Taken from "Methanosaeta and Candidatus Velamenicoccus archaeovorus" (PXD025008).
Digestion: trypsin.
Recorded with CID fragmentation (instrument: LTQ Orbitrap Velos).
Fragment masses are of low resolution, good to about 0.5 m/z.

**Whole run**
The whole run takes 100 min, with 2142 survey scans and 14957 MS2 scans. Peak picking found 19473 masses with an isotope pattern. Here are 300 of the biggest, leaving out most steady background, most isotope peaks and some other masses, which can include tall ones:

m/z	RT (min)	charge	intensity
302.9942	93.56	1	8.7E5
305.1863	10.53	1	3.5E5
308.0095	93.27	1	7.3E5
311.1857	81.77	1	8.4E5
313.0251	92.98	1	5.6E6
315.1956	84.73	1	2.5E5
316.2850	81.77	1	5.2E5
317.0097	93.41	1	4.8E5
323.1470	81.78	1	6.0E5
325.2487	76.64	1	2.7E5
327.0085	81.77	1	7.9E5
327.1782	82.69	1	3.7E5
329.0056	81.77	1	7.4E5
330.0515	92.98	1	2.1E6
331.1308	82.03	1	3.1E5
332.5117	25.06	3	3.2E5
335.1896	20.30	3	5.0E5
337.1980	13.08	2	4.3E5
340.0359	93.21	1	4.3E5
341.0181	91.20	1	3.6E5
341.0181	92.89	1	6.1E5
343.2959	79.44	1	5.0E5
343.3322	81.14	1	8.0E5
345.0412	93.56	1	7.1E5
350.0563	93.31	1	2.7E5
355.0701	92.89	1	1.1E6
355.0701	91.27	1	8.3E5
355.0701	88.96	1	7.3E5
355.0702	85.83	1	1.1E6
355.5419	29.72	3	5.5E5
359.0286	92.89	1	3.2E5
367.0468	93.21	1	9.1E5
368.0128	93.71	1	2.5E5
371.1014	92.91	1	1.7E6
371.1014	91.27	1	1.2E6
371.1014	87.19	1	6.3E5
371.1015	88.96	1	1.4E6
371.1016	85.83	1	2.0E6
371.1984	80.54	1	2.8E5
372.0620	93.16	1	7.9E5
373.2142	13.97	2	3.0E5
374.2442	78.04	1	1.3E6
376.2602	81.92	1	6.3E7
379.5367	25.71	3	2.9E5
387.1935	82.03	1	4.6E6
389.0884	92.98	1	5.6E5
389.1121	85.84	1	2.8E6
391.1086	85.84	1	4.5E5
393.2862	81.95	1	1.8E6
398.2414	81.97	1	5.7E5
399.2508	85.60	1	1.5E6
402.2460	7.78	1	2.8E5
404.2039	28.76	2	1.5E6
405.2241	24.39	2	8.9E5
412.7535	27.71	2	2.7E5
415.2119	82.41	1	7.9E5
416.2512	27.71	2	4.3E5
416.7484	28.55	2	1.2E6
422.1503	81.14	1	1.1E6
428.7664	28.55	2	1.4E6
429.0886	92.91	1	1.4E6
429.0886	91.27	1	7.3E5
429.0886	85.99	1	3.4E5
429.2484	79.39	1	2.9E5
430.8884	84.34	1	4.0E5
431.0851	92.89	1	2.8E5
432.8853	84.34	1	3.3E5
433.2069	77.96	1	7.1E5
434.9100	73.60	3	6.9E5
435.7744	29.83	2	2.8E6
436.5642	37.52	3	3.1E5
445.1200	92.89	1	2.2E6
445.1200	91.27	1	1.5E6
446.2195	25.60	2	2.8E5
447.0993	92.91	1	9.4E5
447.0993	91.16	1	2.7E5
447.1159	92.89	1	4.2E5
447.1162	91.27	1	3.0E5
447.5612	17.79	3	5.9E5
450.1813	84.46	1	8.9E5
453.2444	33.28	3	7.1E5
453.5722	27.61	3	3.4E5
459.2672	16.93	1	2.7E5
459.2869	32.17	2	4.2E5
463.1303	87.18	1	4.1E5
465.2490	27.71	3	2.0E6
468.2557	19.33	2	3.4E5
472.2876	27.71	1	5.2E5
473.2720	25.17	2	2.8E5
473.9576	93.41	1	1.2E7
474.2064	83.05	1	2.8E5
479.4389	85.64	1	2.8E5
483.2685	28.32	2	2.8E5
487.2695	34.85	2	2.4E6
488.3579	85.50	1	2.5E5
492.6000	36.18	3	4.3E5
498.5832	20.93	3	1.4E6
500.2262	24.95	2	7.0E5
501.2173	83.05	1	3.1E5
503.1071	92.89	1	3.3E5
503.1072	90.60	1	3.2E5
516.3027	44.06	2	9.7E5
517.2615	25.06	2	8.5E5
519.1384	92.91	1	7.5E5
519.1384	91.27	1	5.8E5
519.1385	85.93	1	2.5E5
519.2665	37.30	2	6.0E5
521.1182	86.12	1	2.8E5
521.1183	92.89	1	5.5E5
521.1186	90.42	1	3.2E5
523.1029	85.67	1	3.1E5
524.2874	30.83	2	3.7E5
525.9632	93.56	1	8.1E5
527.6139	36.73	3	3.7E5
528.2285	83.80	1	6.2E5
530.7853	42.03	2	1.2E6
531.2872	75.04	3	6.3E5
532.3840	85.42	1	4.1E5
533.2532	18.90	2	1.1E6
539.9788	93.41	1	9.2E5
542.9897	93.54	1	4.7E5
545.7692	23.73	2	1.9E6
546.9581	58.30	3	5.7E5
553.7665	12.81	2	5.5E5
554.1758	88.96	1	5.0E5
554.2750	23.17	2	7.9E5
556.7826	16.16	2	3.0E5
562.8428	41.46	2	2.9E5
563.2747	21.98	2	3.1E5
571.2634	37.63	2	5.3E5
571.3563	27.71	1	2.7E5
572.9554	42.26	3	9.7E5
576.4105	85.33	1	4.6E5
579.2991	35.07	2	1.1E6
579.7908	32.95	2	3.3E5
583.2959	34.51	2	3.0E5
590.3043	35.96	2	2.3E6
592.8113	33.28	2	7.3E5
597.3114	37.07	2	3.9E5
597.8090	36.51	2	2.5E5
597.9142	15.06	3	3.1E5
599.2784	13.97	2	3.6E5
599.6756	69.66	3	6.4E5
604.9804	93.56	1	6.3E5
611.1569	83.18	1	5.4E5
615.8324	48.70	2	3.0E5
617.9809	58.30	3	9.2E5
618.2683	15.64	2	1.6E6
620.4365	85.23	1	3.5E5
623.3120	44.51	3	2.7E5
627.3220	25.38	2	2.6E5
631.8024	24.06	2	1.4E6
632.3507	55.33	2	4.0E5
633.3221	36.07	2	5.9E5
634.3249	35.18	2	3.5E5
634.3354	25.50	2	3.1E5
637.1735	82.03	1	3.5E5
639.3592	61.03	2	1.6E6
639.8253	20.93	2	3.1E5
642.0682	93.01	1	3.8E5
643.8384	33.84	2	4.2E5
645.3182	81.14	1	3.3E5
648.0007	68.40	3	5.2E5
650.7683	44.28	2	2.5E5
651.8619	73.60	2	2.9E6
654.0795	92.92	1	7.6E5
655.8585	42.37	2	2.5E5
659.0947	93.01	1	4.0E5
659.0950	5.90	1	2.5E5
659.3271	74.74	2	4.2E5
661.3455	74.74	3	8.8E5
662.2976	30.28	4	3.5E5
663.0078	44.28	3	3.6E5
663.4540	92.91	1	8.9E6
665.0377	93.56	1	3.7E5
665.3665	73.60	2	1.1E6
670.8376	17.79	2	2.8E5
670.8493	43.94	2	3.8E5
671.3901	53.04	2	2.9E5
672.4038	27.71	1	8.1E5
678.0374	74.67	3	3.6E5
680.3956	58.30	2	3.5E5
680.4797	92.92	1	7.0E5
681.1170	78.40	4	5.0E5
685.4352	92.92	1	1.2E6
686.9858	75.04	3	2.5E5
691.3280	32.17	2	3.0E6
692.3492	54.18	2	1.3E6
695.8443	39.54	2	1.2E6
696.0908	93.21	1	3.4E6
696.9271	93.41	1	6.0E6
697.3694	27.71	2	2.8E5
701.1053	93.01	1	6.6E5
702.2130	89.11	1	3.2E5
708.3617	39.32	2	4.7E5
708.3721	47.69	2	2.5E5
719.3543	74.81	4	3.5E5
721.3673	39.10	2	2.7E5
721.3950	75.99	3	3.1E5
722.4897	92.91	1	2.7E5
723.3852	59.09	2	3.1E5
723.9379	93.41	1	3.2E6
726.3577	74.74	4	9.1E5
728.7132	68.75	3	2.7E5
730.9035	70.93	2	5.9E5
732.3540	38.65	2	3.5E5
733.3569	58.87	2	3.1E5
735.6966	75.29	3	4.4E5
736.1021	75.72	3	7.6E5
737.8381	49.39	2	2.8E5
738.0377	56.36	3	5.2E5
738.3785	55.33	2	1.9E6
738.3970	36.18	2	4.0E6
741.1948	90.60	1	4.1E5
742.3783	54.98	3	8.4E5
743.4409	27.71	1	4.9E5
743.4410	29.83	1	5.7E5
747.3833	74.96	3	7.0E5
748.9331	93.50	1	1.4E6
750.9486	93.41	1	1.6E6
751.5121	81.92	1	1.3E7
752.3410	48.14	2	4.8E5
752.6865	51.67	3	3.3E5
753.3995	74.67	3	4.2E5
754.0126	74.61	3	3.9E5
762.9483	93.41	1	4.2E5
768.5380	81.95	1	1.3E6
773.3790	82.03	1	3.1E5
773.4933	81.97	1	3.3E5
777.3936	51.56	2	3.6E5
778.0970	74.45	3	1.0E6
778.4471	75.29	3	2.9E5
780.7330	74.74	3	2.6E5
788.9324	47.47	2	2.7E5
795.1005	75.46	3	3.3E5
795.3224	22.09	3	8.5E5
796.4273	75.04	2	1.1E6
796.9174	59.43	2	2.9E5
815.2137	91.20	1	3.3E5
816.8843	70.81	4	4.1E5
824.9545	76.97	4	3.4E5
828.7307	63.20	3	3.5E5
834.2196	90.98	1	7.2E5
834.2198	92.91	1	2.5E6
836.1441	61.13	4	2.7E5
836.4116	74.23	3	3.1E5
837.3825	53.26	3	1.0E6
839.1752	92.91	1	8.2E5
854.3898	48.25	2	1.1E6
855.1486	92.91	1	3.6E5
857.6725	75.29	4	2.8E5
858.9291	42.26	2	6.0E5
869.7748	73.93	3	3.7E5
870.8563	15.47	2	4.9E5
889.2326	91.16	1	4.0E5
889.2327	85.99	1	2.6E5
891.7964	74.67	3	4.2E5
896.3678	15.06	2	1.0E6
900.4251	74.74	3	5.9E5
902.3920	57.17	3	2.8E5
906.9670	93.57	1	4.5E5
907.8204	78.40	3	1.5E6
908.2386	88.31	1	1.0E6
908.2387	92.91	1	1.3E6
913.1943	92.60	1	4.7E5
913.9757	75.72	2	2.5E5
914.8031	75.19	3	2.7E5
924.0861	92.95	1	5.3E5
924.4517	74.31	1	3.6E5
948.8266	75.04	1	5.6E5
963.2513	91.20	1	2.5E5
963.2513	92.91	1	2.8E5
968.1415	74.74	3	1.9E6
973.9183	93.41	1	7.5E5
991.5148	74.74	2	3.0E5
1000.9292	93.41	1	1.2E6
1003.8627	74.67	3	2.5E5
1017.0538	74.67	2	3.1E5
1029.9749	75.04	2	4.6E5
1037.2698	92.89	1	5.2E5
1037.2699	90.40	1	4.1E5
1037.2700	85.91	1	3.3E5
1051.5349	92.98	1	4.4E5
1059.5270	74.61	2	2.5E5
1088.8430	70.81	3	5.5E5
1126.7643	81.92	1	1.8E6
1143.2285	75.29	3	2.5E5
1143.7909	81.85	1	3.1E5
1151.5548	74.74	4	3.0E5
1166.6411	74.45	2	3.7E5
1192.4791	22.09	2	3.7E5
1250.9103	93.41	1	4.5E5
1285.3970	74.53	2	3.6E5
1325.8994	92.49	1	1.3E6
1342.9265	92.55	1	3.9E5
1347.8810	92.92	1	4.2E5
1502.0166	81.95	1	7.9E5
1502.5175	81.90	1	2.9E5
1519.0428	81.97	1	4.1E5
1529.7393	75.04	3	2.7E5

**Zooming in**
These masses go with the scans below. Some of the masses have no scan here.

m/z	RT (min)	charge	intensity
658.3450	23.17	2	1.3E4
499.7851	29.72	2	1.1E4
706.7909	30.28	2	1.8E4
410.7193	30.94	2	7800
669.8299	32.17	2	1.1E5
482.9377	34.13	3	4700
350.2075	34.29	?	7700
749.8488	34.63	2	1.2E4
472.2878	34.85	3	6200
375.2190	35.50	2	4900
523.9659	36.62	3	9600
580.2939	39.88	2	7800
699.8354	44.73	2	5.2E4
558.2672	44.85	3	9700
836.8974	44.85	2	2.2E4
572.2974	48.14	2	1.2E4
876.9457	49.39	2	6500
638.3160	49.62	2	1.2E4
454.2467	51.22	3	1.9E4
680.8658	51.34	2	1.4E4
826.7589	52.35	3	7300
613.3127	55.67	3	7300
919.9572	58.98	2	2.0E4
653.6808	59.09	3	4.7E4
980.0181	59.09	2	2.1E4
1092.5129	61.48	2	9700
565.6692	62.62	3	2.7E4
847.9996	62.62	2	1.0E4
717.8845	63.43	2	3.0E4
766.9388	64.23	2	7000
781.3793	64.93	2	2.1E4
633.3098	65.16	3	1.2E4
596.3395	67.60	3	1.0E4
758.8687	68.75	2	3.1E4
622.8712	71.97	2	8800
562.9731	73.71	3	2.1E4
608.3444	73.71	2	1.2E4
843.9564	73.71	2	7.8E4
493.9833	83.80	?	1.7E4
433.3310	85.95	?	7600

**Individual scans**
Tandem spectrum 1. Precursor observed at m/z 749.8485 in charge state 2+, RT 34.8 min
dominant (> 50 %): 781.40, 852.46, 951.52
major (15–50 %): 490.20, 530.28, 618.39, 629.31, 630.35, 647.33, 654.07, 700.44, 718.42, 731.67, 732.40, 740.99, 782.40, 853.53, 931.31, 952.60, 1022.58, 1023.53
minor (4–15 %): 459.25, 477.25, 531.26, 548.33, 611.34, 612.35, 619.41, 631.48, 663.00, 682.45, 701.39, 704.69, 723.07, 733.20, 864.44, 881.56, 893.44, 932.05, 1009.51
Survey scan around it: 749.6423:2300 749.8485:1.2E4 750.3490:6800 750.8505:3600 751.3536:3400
Explained peaks:
- 459.25: b5-H2O
- 477.25: b5
- 490.20: y3
- 530.28: b6-H2O
- 548.33: b6
- 618.39: y4
- 619.41: y4 13C
- 629.31: b7-H2O
- 630.35: b7-NH3
- 631.48: b7-NH3 13C
- 647.33: b7
- 663.00: y11++
- 700.44: b8-H2O
- 718.42: b8
- 740.99: p-H2O++
- 781.40: y5
- 782.40: y5 13C
- 852.46: y6
- 853.53: y6 13C
- 864.44: b9-NH3
- 881.56: b9
- 951.52: y7
- 952.60: y7 13C
- 1009.51: b10
- 1022.58: y8
Peptide: SSSNTAVAYQWER
Reliability: 99%

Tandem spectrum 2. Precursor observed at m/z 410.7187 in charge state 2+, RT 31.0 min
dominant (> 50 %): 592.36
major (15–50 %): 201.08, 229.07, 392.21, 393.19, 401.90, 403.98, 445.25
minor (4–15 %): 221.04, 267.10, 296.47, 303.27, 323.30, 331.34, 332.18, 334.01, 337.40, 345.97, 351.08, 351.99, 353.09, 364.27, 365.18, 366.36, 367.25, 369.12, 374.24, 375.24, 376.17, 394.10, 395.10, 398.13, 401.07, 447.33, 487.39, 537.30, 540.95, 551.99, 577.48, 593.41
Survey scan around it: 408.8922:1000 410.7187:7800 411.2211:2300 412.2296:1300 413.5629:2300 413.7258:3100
Explained peaks:
- 201.08: a2
- 229.07: b2
- 303.27: y2
- 374.24: y3
- 376.17: b3
- 401.90: p-H2O++
- 445.25: y4
- 447.33: b4
- 592.36: y5
- 593.41: y5 13C
Peptide: DIFAAQR
Reliability: 98%

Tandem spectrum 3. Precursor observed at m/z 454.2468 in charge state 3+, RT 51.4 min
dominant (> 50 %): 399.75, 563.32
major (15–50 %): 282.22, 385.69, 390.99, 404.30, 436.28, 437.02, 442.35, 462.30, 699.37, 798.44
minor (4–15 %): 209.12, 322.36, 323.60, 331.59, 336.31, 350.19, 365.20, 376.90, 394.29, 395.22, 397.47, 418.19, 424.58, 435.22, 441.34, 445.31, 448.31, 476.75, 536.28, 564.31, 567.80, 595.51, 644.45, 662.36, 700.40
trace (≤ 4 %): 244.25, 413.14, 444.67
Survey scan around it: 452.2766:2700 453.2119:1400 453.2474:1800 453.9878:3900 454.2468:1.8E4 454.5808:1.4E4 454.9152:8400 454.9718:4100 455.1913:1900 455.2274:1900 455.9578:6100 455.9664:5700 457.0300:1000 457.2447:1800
Explained peaks:
- 209.12: b2
- 244.25: y2
- 282.22: y5++
- 331.59: y6++
- 350.19: b6++
- 399.75: b7++
- 413.14: y7++
- 441.34: b8-H2O++
- 445.31: y4-NH3
- 448.31: p-H2O+++
- 462.30: y4
- 476.75: b9-H2O++
- 536.28: b5
- 563.32: y5
- 564.31: y5 13C
- 567.80: y10-H2O++
- 644.45: y6-H2O
- 662.36: y6
- 699.37: b6
- 700.40: b6 13C
- 798.44: b7
Peptide: AHLVDYVTAFPK
Reliability: 99%

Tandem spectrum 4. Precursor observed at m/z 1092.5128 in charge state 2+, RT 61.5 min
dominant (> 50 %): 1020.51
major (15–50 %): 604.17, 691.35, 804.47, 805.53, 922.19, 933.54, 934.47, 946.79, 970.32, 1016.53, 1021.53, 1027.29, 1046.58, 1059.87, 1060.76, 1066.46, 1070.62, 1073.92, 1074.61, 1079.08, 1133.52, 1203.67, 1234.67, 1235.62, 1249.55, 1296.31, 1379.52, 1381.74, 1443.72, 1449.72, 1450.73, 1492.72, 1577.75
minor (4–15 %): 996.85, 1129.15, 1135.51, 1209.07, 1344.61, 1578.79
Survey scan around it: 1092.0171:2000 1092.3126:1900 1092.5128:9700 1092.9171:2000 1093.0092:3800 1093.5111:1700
Explained peaks:
- 604.17: y5
- 691.35: y6
- 804.47: y7
- 933.54: y8
- 934.47: y8 13C
- 970.32: y17++
- 1020.51: y9
- 1021.53: y9 13C
- 1133.52: y10
- 1234.67: y11
- 1235.62: y11 13C
- 1344.61: y12-H2O
- 1449.72: y13
- 1450.73: y13 13C
- 1492.72: b13
- 1577.75: y14
- 1578.79: y14 13C
Peptide: EDTFLQSQTLSELSNDAER with an M+1 precursor
Reliability: 99%

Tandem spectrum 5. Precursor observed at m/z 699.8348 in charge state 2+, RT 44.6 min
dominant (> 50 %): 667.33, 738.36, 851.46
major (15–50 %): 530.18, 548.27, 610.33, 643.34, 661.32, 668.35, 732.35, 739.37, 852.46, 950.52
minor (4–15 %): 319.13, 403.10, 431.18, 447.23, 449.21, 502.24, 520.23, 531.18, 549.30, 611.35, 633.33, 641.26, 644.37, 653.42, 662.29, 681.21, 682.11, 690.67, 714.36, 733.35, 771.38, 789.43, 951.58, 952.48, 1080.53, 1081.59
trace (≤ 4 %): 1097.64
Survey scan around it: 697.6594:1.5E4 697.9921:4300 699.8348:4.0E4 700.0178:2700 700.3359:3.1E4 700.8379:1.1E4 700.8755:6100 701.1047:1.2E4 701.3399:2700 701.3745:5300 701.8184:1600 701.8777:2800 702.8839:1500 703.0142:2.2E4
Explained peaks:
- 319.13: y3
- 431.18: b4-H2O
- 447.23: y4
- 449.21: b4
- 520.23: a5
- 530.18: b5-H2O
- 548.27: b5
- 610.33: y5
- 611.35: y5 13C
- 633.33: a6
- 643.34: b6-H2O
- 644.37: b6-H2O 13C
- 661.32: b6
- 662.29: b6 13C
- 667.33: y6
- 668.35: y6 13C
- 714.36: b7-H2O
- 732.35: b7
- 733.35: b7 13C
- 738.36: y7
- 739.37: y7 13C
- 771.38: b8-H2O
- 789.43: b8
- 851.46: y8
- 852.46: y8 13C
- 950.52: y9
- 951.58: y9 13C
- 952.48: b9
- 1097.64: y10
Peptide: EGDFVIAGYQSGR
Reliability: 99%

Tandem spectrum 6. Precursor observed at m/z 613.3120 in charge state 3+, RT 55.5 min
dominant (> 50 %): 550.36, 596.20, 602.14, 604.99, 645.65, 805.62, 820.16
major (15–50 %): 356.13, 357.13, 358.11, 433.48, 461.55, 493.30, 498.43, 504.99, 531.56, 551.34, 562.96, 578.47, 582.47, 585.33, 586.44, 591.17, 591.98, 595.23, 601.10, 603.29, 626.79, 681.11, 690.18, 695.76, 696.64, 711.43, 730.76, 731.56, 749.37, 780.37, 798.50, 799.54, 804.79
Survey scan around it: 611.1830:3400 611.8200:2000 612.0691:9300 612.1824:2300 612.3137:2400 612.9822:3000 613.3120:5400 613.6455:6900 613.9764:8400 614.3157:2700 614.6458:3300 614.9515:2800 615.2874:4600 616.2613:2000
Explained peaks:
- 504.99: y8++
- 531.56: b5
- 681.11: y13-H2O++
- 690.18: y13++
- 711.43: y5
- 798.50: y6
Peptide: FNVVAAGNGPISYQWSK
Reliability: 90%

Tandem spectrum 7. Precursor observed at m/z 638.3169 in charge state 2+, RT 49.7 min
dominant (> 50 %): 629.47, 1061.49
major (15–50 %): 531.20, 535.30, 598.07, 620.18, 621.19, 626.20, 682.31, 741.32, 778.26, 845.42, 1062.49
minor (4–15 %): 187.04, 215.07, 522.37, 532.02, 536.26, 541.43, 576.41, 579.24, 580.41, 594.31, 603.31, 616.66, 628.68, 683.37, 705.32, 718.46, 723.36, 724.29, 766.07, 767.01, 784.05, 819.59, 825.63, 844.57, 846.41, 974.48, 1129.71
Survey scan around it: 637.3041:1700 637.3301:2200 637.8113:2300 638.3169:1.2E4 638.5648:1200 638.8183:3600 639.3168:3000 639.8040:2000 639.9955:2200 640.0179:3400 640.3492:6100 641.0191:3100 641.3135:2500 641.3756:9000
Explained peaks:
- 187.04: a2
- 215.07: b2
- 522.37: y8-H2O++
- 531.20: y8++
- 535.30: y4
- 536.26: y4 13C
- 594.31: b5
- 629.47: p-H2O++
- 682.31: y5
- 683.37: y5 13C
- 723.36: b6-H2O
- 741.32: b6
- 845.42: y6
- 846.41: y6 13C
- 974.48: y7
- 1061.49: y8
- 1062.49: y8 13C
Peptide: TLSEYFPQYK
Reliability: 99%

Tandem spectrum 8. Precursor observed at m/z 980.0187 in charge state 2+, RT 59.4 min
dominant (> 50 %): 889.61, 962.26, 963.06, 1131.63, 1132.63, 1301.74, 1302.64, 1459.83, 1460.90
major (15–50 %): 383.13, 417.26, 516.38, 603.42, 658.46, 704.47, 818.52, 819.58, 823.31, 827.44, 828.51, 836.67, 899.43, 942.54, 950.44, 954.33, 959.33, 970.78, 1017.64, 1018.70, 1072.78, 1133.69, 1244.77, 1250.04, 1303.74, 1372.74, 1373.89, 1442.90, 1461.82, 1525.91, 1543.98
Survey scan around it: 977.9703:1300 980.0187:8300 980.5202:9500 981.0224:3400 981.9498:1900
Explained peaks:
- 383.13: b3-H2O
- 417.26: y3
- 516.38: y4
- 603.42: y5
- 658.46: b6
- 704.47: y6
- 818.52: y7
- 819.58: y7 13C
- 828.51: b8
- 836.67: y16++
- 889.61: y8
- 942.54: b9
- 1017.64: y9
- 1018.70: y9 13C
- 1131.63: y10
- 1132.63: y10 13C
- 1244.77: y11
- 1301.74: y12
- 1302.64: y12 13C
- 1372.74: y13
- 1373.89: y13 13C
- 1459.83: y14
- 1460.90: y14 13C
- 1525.91: b15-NH3
Peptide: WTLVSAGLNQANTSVEIR
Reliability: 99%

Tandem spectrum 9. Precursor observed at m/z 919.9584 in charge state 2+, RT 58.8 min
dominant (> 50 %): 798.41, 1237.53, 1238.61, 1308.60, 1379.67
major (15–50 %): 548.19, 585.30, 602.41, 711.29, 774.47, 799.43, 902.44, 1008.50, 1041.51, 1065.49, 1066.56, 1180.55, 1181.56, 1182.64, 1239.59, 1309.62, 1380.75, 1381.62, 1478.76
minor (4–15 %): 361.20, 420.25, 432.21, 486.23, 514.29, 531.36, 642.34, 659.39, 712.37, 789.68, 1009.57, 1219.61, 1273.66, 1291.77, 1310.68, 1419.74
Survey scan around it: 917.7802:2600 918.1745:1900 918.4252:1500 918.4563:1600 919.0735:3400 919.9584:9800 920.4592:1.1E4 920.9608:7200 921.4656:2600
Compared with scan 6, the neutral mass is about 0.99 Da heavier. Shared peaks include that scan's b5, y5 and y6.
Explained peaks:
- 361.20: b3
- 420.25: y3
- 432.21: a4
- 514.29: b5-NH3
- 531.36: b5
- 548.19: y4
- 585.30: b6-NH3
- 602.41: b6
- 642.34: b7-NH3
- 659.39: b7
- 711.29: y5
- 712.37: y5 13C
- 774.47: b8
- 789.68: y15++
- 798.41: y6
- 799.43: y6 13C
- 1008.50: y8
- 1009.57: y8 13C
- 1041.51: b11
- 1065.49: y9
- 1066.56: y9 13C
- 1180.55: y10
- 1219.61: y11-H2O
- 1237.53: y11
- 1238.61: y11 13C
- 1273.66: b13-H2O
- 1291.77: b13
- 1308.60: y12
- 1309.62: y12 13C
- 1379.67: y13
- 1380.75: y13 13C
- 1419.74: b14
- 1478.76: y14
Peptide: FNVVAAGN(+0.98)GPISYQWSK
Reliability: 99%

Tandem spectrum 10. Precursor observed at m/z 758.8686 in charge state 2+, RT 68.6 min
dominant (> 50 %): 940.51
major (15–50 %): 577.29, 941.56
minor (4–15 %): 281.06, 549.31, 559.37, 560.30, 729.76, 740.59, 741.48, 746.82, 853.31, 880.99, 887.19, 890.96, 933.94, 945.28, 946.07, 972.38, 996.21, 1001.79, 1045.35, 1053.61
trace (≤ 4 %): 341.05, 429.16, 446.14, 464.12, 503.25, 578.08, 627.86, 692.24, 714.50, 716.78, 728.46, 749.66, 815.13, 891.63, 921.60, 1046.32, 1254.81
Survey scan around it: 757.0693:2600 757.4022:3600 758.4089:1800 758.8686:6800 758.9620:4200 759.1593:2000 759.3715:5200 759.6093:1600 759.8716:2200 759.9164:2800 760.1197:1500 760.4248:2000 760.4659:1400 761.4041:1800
Explained peaks:
- 446.14: b4-H2O
- 464.12: b4
- 549.31: a5
- 559.37: b5-H2O
- 560.30: b5-NH3
- 577.29: b5
- 627.86: y11++
- 728.46: y6
- 940.51: y8
- 941.56: y8 13C
- 1053.61: y9
- 1254.81: y11
Peptide: DFSNIPDYAFSLK
Reliability: 90%

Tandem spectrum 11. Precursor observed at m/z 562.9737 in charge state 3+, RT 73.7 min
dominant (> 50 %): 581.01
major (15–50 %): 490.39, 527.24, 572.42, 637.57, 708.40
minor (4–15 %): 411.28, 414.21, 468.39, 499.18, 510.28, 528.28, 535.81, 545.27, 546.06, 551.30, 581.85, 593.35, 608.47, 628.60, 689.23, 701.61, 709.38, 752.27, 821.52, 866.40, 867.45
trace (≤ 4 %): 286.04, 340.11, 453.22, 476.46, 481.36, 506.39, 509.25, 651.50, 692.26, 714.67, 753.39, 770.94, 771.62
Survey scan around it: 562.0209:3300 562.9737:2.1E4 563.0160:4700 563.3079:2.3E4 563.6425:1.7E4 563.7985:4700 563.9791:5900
Explained peaks:
- 286.04: b3
- 411.28: y7++
- 414.21: b4
- 468.39: y8++
- 481.36: b10-H2O++
- 490.39: b10++
- 506.39: y4
- 509.25: b5-H2O
- 510.28: b5-NH3
- 527.24: b5
- 528.28: b5 13C
- 581.01: y11++
- 593.35: y5
- 637.57: y12++
- 701.61: y13++
- 708.40: y6
- 709.38: y6 13C
- 752.27: b8
- 753.39: b8 13C
- 770.94: b15++
- 821.52: y7
- 866.40: b9
- 867.45: b9 13C
Peptide: DGLQIPGANLDSFVIK
Reliability: 99%

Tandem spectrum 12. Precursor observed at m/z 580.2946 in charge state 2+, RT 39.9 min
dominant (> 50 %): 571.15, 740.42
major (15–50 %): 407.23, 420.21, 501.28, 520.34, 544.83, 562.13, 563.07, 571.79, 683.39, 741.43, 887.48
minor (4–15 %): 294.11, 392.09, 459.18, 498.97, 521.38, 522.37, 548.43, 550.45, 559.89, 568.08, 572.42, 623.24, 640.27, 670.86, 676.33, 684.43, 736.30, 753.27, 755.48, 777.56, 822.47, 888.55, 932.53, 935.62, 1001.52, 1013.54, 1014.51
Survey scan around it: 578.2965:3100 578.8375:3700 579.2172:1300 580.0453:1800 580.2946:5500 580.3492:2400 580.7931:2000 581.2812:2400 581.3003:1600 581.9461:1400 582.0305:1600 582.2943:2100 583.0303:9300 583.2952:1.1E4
Explained peaks:
- 294.11: y2
- 407.23: y3
- 420.21: b4
- 459.18: b5-H2O
- 501.28: y8++
- 520.34: y4
- 521.38: y4 13C
- 544.83: y9++
- 571.15: p-H2O++
- 623.24: b6-NH3
- 640.27: b6
- 683.39: y5
- 684.43: y5 13C
- 736.30: b7-NH3
- 740.42: y6
- 741.43: y6 13C
- 753.27: b7
- 887.48: y7
- 888.55: y7 13C
- 1001.52: y8
- 1013.54: b9
- 1014.51: b9 13C
Peptide: ASNFGYIIM(+15.99)K
Reliability: 99%

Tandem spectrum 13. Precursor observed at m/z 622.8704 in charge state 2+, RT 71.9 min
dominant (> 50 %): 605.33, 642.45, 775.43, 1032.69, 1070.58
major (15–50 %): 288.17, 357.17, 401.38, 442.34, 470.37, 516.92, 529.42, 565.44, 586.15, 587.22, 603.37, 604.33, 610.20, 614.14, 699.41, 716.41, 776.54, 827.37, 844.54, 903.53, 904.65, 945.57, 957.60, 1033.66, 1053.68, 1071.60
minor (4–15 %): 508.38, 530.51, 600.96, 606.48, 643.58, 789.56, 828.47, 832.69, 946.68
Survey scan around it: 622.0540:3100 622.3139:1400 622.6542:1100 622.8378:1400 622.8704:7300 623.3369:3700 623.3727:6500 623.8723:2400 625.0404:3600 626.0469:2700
Explained peaks:
- 288.17: y2
- 401.38: y3
- 516.92: y8++
- 529.42: y4
- 530.51: y4 13C
- 603.37: b5
- 614.14: p-H2O++
- 642.45: y5
- 643.58: y5 13C
- 699.41: b6-NH3
- 716.41: b6
- 789.56: y6
- 844.54: b7
- 903.53: y7
- 904.65: y7 13C
- 957.60: b8
- 1032.69: y8
- 1033.66: y8 13C
- 1053.68: b9-NH3
- 1070.58: b9
- 1071.60: b9 13C
Peptide: VIENFLQLIR
Reliability: 99%

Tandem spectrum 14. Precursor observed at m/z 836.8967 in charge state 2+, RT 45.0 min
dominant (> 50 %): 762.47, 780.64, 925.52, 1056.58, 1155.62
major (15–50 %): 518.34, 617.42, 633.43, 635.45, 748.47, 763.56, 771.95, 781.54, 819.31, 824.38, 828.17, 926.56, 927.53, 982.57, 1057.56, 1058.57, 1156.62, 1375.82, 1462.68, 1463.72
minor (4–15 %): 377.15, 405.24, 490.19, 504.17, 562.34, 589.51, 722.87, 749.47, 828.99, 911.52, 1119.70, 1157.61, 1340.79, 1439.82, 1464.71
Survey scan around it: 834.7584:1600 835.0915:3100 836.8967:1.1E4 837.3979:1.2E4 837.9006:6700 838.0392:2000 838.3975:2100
Explained peaks:
- 518.34: b5
- 562.34: y5
- 589.51: a6
- 617.42: b6
- 633.43: y6
- 722.87: y13-H2O++
- 748.47: b7
- 749.47: b7 13C
- 762.47: y7
- 763.56: y7 13C
- 780.64: y14++
- 828.17: p-H2O++
- 911.52: b8
- 925.52: y8
- 926.56: y8 13C
- 1056.58: y9
- 1057.56: y9 13C
- 1155.62: y10
- 1156.62: y10 13C
- 1340.79: b12
- 1375.82: y12
- 1439.82: b13
- 1462.68: y13
- 1463.72: y13 13C
Peptide: LPSGYVMYEANDVSK
Reliability: 99%

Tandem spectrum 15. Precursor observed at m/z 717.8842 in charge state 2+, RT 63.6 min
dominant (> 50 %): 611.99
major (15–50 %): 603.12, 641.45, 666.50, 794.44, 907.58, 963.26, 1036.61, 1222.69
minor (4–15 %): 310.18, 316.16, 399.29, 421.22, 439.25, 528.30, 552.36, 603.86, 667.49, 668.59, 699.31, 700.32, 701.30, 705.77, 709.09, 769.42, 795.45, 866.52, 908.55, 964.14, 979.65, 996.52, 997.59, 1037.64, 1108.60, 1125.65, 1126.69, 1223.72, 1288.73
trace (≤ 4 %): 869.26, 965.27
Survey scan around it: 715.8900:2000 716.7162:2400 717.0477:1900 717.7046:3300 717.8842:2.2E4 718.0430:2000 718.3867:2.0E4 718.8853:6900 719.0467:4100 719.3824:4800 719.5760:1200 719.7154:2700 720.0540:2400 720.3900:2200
Explained peaks:
- 310.18: y2
- 399.29: b3
- 421.22: y3-H2O
- 439.25: y3
- 528.30: b4
- 552.36: y4
- 611.99: y9++
- 641.45: b5
- 666.50: y5
- 667.49: y5 13C
- 668.59: y10++
- 709.09: p-H2O++
- 769.42: b6
- 794.44: y6
- 795.45: y6 13C
- 866.52: b7-NH3
- 907.58: y7
- 908.55: y7 13C
- 979.65: b8-NH3
- 996.52: b8
- 997.59: b8 13C
- 1036.61: y8
- 1037.64: y8 13C
- 1108.60: b9-NH3
- 1125.65: b9
- 1126.69: b9 13C
- 1222.69: y9
- 1223.72: y9 13C
- 1288.73: b10
Peptide: VLWELQNLEYK
Reliability: 99%

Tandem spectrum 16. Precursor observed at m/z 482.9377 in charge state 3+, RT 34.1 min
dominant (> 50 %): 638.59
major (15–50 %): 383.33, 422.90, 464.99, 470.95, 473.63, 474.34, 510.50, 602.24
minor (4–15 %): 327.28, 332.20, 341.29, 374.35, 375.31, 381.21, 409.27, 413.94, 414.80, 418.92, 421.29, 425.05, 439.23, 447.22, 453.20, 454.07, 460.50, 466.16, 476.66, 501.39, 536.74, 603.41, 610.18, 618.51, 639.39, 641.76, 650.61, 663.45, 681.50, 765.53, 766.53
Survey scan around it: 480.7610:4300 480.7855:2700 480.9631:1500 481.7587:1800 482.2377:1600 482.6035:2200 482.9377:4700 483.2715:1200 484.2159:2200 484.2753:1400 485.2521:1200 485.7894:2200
Explained peaks:
- 341.29: b7++
- 422.90: b8++
- 536.74: b10++
- 638.59: y11++
- 681.50: b7
Peptide: GLSRPVAYDIVQ(+0.98)K
Reliability: 65%
Other candidates: GLSRPVAYDIVQK with an M+1 precursor (prob. 30%)

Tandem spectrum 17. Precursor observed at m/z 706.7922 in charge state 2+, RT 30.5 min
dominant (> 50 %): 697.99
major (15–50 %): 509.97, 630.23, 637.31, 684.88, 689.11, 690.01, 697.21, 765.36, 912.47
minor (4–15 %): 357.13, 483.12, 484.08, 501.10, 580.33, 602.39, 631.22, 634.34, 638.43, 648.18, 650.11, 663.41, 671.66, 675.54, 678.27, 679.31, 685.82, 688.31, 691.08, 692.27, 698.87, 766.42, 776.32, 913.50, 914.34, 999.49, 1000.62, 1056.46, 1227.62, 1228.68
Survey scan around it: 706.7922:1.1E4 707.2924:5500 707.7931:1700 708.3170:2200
Explained peaks: none
Peptide: no reliable match

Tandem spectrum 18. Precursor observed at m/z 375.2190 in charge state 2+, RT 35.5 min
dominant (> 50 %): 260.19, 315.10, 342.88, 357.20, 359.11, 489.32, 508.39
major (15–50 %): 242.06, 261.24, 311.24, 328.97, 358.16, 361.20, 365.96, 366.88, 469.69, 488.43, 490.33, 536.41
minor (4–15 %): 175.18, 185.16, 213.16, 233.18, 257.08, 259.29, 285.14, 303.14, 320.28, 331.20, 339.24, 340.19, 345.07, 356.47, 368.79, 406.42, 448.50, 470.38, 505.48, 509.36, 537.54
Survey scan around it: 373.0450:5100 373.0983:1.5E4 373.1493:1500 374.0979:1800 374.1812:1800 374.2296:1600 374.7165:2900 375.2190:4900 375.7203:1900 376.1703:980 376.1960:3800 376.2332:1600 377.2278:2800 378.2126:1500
Explained peaks:
- 175.18: y1
- 311.24: y5++
- 357.20: b4-H2O or y3-H2O
- 365.96: p-H2O++
- 488.43: b5
Peptide: AGVFLSR
Reliability: 80%

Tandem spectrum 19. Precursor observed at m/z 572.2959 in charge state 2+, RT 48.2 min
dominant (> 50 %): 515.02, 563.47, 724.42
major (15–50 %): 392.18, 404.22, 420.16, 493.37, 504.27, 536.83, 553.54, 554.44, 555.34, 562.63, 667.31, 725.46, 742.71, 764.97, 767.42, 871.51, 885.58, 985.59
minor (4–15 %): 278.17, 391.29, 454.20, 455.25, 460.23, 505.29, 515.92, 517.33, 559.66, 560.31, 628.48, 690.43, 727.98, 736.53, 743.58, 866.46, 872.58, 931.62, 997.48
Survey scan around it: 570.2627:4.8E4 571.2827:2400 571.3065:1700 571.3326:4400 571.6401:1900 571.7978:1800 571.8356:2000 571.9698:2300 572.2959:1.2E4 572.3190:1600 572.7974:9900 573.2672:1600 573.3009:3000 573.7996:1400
Against scan 12, this peptide measures about 16.00 Da lighter. The peaks in common include scan 12's b4. Shifted by that mass: scan 12's b9 to 997.48, y2 to 278.17, y3 to 391.29, y4 to 504.27, y5 to 667.31.
Explained peaks:
- 278.17: y2
- 391.29: y3
- 392.18: a4
- 420.16: b4
- 460.23: b5-NH3
- 493.37: y8++
- 504.27: y4
- 536.83: y9++
- 563.47: p-H2O++
- 667.31: y5
- 724.42: y6
- 725.46: y6 13C
- 866.46: b8
- 871.51: y7
- 872.58: y7 13C
- 985.59: y8
- 997.48: b9
Peptide: ASNFGYIIMK
Reliability: 99%

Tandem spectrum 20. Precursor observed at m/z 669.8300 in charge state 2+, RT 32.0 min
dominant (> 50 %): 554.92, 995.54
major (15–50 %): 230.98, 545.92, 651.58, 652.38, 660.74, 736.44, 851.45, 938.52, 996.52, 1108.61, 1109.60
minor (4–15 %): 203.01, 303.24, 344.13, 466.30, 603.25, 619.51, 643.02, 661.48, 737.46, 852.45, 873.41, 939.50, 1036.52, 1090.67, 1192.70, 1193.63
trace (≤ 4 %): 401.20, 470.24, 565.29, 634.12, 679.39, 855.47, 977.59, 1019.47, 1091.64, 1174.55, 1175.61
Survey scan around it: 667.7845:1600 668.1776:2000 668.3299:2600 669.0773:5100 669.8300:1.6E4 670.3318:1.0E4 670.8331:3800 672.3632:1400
Explained peaks:
- 203.01: a2
- 230.98: b2
- 303.24: y3
- 344.13: b3
- 401.20: b4
- 466.30: y4
- 470.24: b5-H2O
- 545.92: y11-H2O++
- 554.92: y11++
- 565.29: y5
- 603.25: b6
- 619.51: y12++
- 660.74: p-H2O++
- 679.39: y6
- 736.44: y7
- 737.46: y7 13C
- 851.45: y8
- 852.45: y8 13C
- 855.47: b9-H2O
- 873.41: b9
- 938.52: y9
- 939.50: y9 13C
- 977.59: y10-H2O
- 995.54: y10
- 996.52: y10 13C
- 1019.47: b10-NH3
- 1036.52: b10
- 1090.67: y11-H2O
- 1108.61: y11
- 1109.60: y11 13C
- 1174.55: b12-H2O
- 1192.70: b12
- 1193.63: b12 13C
Peptide: TELGSDGNVYGVK
Reliability: 99%

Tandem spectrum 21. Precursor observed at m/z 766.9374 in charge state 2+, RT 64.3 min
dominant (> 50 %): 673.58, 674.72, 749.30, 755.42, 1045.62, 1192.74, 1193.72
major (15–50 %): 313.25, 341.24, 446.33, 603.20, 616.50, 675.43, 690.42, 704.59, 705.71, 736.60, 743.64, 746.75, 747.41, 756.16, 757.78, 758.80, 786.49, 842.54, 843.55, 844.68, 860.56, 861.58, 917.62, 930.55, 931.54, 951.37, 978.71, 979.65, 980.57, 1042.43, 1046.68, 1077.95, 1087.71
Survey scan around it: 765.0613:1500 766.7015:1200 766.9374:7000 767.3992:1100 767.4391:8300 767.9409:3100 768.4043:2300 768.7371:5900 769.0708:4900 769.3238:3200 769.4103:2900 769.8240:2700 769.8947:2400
Explained peaks:
- 313.25: a4
- 341.24: b4
- 446.33: y4
- 603.20: b6
- 616.50: y6
- 673.58: y7
- 690.42: b7
- 747.41: b8
- 757.78: p-H2O++
- 786.49: y8
- 842.54: b9-H2O
- 843.55: y9
- 844.68: y9 13C
- 860.56: b9
- 861.58: b9 13C
- 917.62: b10
- 930.55: y10
- 931.54: y10 13C
- 1045.62: y11
- 1046.68: y11 13C
- 1087.71: b12
- 1192.74: y12
- 1193.72: y12 13C
Peptide: AIGVFDSGIGGLTVVK
Reliability: 99%

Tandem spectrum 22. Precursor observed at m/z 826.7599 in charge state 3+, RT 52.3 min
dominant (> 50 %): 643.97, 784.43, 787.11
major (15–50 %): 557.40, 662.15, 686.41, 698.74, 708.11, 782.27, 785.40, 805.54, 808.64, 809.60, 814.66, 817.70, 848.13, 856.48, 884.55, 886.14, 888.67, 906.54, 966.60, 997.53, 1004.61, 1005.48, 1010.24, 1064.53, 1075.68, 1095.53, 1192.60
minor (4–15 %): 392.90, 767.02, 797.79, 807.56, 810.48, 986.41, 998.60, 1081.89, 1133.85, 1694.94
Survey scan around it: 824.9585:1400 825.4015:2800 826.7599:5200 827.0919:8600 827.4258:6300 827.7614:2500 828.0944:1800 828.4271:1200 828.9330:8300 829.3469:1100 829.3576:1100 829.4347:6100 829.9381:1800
Explained peaks:
- 392.90: y7++
- 643.97: y12++
- 708.11: y13++
- 784.43: y7
- 785.40: y7 13C
- 787.11: y15++
- 807.56: b8
- 848.13: b17++
- 906.54: b9
- 986.41: y9-H2O
- 1004.61: y9
- 1005.48: y9 13C
- 1010.24: b20++
- 1064.53: b11
- 1075.68: y10
- 1133.85: y22++
- 1192.60: b12
- 1694.94: b17
Peptide: LVSLSSGYVSAQPNAGYPQVVEGR
Reliability: 90%

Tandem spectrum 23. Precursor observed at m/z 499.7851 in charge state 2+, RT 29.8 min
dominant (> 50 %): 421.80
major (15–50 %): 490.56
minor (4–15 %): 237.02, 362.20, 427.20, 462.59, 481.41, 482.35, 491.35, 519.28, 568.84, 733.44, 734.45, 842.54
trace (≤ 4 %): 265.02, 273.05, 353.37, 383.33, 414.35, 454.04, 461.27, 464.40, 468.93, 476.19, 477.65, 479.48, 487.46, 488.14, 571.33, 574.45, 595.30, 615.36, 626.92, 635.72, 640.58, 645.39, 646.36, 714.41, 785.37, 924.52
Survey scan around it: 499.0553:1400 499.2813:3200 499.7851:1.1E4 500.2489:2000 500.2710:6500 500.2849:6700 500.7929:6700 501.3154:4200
Explained peaks:
- 353.37: b4
- 421.80: y8++
- 482.35: b5
- 490.56: p-H2O++
- 842.54: y8
Peptide: GVPVEASLAR
Reliability: 80%

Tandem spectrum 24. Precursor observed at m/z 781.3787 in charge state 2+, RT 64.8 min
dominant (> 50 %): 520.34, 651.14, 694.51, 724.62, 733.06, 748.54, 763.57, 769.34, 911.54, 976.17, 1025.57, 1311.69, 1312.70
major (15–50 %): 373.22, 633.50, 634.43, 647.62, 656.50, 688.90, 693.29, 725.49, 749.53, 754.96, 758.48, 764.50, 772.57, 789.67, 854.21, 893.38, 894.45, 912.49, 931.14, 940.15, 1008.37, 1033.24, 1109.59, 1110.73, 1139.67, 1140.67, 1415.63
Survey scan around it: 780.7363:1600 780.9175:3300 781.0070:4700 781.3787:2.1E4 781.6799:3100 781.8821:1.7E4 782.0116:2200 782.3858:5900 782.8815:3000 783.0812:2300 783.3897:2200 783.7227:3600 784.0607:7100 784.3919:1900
Explained peaks:
- 373.22: y3
- 520.34: y4
- 633.50: y5
- 634.43: y5 13C
- 647.62: y11-H2O++
- 651.14: b6
- 656.50: y11++
- 748.54: y6
- 749.53: y6 13C
- 772.57: p-H2O++
- 893.38: y7-H2O
- 911.54: y7
- 912.49: y7 13C
- 1025.57: y8
- 1139.67: y9
- 1140.67: y9 13C
- 1311.69: y11
- 1312.70: y11 13C
- 1415.63: b12
Peptide: SYGDNNYDLFLIK
Reliability: 99%

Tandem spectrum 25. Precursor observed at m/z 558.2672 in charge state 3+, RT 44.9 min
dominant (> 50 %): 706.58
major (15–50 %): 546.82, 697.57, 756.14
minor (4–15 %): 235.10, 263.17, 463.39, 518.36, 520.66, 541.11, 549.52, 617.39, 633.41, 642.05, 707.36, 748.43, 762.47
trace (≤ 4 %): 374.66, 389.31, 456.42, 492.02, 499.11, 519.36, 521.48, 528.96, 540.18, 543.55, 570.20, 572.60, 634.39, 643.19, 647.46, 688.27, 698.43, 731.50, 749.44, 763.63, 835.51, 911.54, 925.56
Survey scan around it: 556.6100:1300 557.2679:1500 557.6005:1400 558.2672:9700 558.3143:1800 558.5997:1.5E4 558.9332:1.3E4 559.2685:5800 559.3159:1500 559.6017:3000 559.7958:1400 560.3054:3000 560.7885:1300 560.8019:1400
The same neutral mass as scan 14, at another charge and at about the same time. Shared peaks include that scan's b5, b6, b7, b8, y6, y7 and y8.
Explained peaks:
- 456.42: b8++
- 463.39: y8++
- 518.36: b5
- 519.36: b5 13C
- 528.96: y9++
- 617.39: b6
- 633.41: y6
- 634.39: y6 13C
- 748.43: b7
- 749.44: b7 13C
- 762.47: y7
- 763.63: y7 13C
- 911.54: b8
- 925.56: y8
Peptide: LPSGYVMYEANDVSK
Reliability: 99%

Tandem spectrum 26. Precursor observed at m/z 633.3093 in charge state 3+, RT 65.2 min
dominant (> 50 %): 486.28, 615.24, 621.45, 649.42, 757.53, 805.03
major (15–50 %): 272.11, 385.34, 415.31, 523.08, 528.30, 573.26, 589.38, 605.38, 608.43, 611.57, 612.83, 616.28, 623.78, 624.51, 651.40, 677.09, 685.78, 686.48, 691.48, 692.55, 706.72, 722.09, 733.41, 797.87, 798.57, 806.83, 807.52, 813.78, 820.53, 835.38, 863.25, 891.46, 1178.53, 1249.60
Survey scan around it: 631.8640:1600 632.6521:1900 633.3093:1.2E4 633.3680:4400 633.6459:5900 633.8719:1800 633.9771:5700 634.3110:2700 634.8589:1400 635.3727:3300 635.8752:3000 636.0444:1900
Explained peaks:
- 272.11: y2
- 385.34: y3
- 415.31: b4
- 486.28: y4
- 528.30: b5
- 649.42: y5
- 677.09: y12-H2O++
- 685.78: y12++
- 691.48: b6
- 706.72: b13++
- 733.41: y13-H2O++
- 757.53: b14++
- 805.03: b15-H2O++
- 806.83: y14++
- 813.78: b15++
- 820.53: b7
- 835.38: y7
- 891.46: b8
- 1178.53: b11
- 1249.60: b12
Peptide: DGIEIYEATADAYTIPR
Reliability: 99%

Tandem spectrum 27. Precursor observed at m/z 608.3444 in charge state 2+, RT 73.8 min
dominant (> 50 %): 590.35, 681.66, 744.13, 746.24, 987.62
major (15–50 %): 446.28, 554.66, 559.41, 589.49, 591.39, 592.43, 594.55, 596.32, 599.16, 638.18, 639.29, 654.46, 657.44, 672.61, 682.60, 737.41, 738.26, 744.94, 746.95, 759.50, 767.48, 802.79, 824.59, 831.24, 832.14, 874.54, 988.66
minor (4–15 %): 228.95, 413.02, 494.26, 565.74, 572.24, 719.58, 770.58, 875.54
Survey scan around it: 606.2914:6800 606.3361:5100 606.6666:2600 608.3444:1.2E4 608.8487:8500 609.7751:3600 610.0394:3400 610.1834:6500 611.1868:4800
Explained peaks:
- 446.28: y4
- 599.16: p-H2O++
- 746.24: y7
- 770.58: b7
- 824.59: b8-NH3
- 874.54: y8
- 875.54: y8 13C
Peptide: IVEKGRSAEAR
Reliability: 30%
Other candidates: ARQTTVLVGDR (prob. 15%)

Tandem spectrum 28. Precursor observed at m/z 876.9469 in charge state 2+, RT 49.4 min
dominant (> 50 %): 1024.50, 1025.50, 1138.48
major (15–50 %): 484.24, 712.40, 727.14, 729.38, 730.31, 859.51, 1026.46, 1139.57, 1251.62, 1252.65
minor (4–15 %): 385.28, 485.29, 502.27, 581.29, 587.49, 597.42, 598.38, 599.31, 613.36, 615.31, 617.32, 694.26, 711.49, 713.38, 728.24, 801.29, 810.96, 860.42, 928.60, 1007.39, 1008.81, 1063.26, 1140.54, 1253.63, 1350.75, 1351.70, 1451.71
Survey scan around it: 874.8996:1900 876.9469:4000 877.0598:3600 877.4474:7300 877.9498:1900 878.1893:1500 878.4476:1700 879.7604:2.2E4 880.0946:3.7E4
Explained peaks:
- 385.28: b4-H2O
- 484.24: y4 or b5-H2O
- 502.27: b5
- 597.42: b6-H2O
- 613.36: y5
- 615.31: b6
- 617.32: y11-H2O++
- 711.49: b7-H2O
- 712.40: b7-NH3
- 713.38: b7-NH3 13C
- 727.14: y6
- 728.24: y6 13C
- 729.38: b7
- 1007.39: y9-NH3
- 1024.50: y9
- 1025.50: y9 13C
- 1138.48: y10
- 1139.57: y10 13C
- 1251.62: y11
- 1252.65: y11 13C
- 1350.75: y12
- 1351.70: y12 13C
- 1451.71: y13
Peptide: MGITVLNPTVNESYSK
Reliability: 99%

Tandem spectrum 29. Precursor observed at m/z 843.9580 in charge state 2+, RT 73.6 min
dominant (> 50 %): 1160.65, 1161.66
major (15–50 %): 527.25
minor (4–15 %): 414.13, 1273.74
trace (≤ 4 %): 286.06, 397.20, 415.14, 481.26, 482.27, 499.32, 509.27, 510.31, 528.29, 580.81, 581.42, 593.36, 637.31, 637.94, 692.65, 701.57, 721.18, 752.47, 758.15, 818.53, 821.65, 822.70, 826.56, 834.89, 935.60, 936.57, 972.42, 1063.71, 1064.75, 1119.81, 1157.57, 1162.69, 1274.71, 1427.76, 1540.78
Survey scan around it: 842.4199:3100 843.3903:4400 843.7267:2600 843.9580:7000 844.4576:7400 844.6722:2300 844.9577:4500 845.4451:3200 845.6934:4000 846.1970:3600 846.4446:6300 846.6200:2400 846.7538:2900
Same neutral mass as scan 11, at another charge and at about the same time. The peaks in common include that scan's b3, b4, b5, b8, y5 and y13++.
Explained peaks:
- 286.06: b3
- 397.20: b4-NH3
- 414.13: b4
- 415.14: b4 13C
- 499.32: a5
- 509.27: b5-H2O
- 510.31: b5-NH3
- 527.25: b5
- 528.29: b5 13C
- 593.36: y5
- 701.57: y13++
- 752.47: b8
- 935.60: y8
- 936.57: y8 13C
- 1063.71: y10
- 1064.75: y10 13C
- 1160.65: y11
- 1161.66: y11 13C
- 1273.74: y12
- 1274.71: y12 13C
- 1427.76: b14
- 1540.78: b15
Peptide: DGLQIPGANLDSFVIK
Reliability: 99%

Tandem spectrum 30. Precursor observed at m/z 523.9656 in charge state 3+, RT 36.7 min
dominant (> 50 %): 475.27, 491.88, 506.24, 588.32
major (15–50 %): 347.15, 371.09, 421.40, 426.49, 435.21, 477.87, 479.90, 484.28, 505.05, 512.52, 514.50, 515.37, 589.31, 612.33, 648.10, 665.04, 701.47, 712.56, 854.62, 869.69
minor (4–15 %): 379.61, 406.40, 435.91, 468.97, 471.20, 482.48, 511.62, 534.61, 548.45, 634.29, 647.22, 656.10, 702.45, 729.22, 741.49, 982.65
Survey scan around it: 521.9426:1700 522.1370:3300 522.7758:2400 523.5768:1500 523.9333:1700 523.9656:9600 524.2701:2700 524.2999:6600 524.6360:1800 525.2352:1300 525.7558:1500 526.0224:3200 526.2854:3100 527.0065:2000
Explained peaks:
- 347.15: y3
- 371.09: b6++ or b3
- 406.40: y7-H2O++
- 435.21: b7++
- 475.27: y4
- 479.90: y8++
- 484.28: b4
- 491.88: b8++
- 548.45: b9++
- 588.32: y5
- 589.31: y5 13C
- 612.33: b5 or b10++
- 648.10: b11++
- 665.04: y11++
- 701.47: y6
- 702.45: y6 13C
- 712.56: b12++
- 729.22: y12++
- 741.49: b6
- 982.65: b8
Peptide: LKEIQEQLIQAEK
Reliability: 99%

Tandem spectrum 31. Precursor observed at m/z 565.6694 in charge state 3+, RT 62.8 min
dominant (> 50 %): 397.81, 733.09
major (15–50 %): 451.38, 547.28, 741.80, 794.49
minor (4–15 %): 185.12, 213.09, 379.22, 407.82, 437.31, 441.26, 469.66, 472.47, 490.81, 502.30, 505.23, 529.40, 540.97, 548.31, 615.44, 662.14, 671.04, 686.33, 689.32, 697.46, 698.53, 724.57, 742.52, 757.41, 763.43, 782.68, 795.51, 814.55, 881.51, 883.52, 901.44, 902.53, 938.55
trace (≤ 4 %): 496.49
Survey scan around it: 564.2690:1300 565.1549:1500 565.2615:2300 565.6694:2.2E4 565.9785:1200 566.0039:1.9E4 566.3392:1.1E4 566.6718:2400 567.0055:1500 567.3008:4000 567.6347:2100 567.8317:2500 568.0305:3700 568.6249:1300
Explained peaks:
- 185.12: a2
- 213.09: b2
- 379.22: b8++
- 397.81: y7++
- 407.82: b9++
- 441.26: y8++
- 451.38: b10++
- 490.81: b11-H2O++
- 502.30: b5
- 505.23: y10++
- 529.40: y4
- 540.97: y11++
- 615.44: b6
- 662.14: y13-H2O++
- 671.04: y13++
- 686.33: b7
- 697.46: y6
- 698.53: y6 13C
- 733.09: y15-H2O++
- 741.80: y15++
- 757.41: b8
- 794.49: y7
- 795.51: y7 13C
- 814.55: b9
- 881.51: y8
- 883.52: b10-H2O
- 901.44: b10
- 902.53: b10 13C
- 938.55: y9
Peptide: IVAAFIAAGSPPALLQR
Reliability: 99%

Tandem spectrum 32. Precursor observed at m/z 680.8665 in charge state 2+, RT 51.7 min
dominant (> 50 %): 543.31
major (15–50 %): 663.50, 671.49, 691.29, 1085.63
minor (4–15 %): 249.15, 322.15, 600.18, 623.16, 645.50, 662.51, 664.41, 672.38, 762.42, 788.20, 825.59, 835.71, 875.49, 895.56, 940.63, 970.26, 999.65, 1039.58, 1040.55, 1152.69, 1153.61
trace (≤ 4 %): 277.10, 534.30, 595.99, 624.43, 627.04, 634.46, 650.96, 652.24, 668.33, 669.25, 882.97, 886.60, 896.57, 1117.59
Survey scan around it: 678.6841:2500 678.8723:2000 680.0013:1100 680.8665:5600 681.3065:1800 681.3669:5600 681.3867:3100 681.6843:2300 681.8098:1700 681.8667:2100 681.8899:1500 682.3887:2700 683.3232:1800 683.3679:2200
Explained peaks:
- 322.15: b3
- 662.51: y6
- 825.59: y7
- 940.63: y8
- 1039.58: y9
- 1040.55: y9 13C
- 1117.59: b10
- 1152.69: y10
- 1153.61: y10 13C
Peptide: AHLVDYVTAFPK
Reliability: 99%

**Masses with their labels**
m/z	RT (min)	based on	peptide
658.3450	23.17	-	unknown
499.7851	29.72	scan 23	GVPVEASLAR (uncertain)
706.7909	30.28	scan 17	unknown
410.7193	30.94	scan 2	DIFAAQR
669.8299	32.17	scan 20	TELGSDGNVYGVK
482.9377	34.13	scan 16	GLSRPVAYDIVQ(+0.98)K (uncertain)
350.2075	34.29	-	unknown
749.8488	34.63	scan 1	SSSNTAVAYQWER
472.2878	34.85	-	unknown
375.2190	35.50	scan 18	AGVFLSR (uncertain)
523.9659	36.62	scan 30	LKEIQEQLIQAEK
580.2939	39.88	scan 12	ASNFGYIIM(+15.99)K
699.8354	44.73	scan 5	EGDFVIAGYQSGR
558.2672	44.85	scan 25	LPSGYVMYEANDVSK
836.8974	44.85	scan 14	LPSGYVMYEANDVSK
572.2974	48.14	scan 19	ASNFGYIIMK
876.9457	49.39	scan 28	MGITVLNPTVNESYSK
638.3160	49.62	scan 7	TLSEYFPQYK
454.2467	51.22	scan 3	AHLVDYVTAFPK
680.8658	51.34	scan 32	AHLVDYVTAFPK
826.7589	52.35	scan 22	LVSLSSGYVSAQPNAGYPQVVEGR
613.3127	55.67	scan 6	FNVVAAGNGPISYQWSK
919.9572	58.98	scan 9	FNVVAAGN(+0.98)GPISYQWSK
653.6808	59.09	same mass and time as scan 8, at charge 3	WTLVSAGLNQANTSVEIR
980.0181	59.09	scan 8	WTLVSAGLNQANTSVEIR
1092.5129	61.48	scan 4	EDTFLQSQTLSELSNDAER with an M+1 precursor
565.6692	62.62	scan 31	IVAAFIAAGSPPALLQR
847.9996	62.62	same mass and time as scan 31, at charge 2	IVAAFIAAGSPPALLQR
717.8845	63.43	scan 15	VLWELQNLEYK
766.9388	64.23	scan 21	AIGVFDSGIGGLTVVK
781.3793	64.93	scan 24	SYGDNNYDLFLIK
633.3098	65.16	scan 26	DGIEIYEATADAYTIPR
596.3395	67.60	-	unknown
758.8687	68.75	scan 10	DFSNIPDYAFSLK
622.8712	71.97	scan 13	VIENFLQLIR
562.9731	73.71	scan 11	DGLQIPGANLDSFVIK
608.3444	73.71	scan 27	IVEKGRSAEAR (only a guess)
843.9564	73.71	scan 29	DGLQIPGANLDSFVIK
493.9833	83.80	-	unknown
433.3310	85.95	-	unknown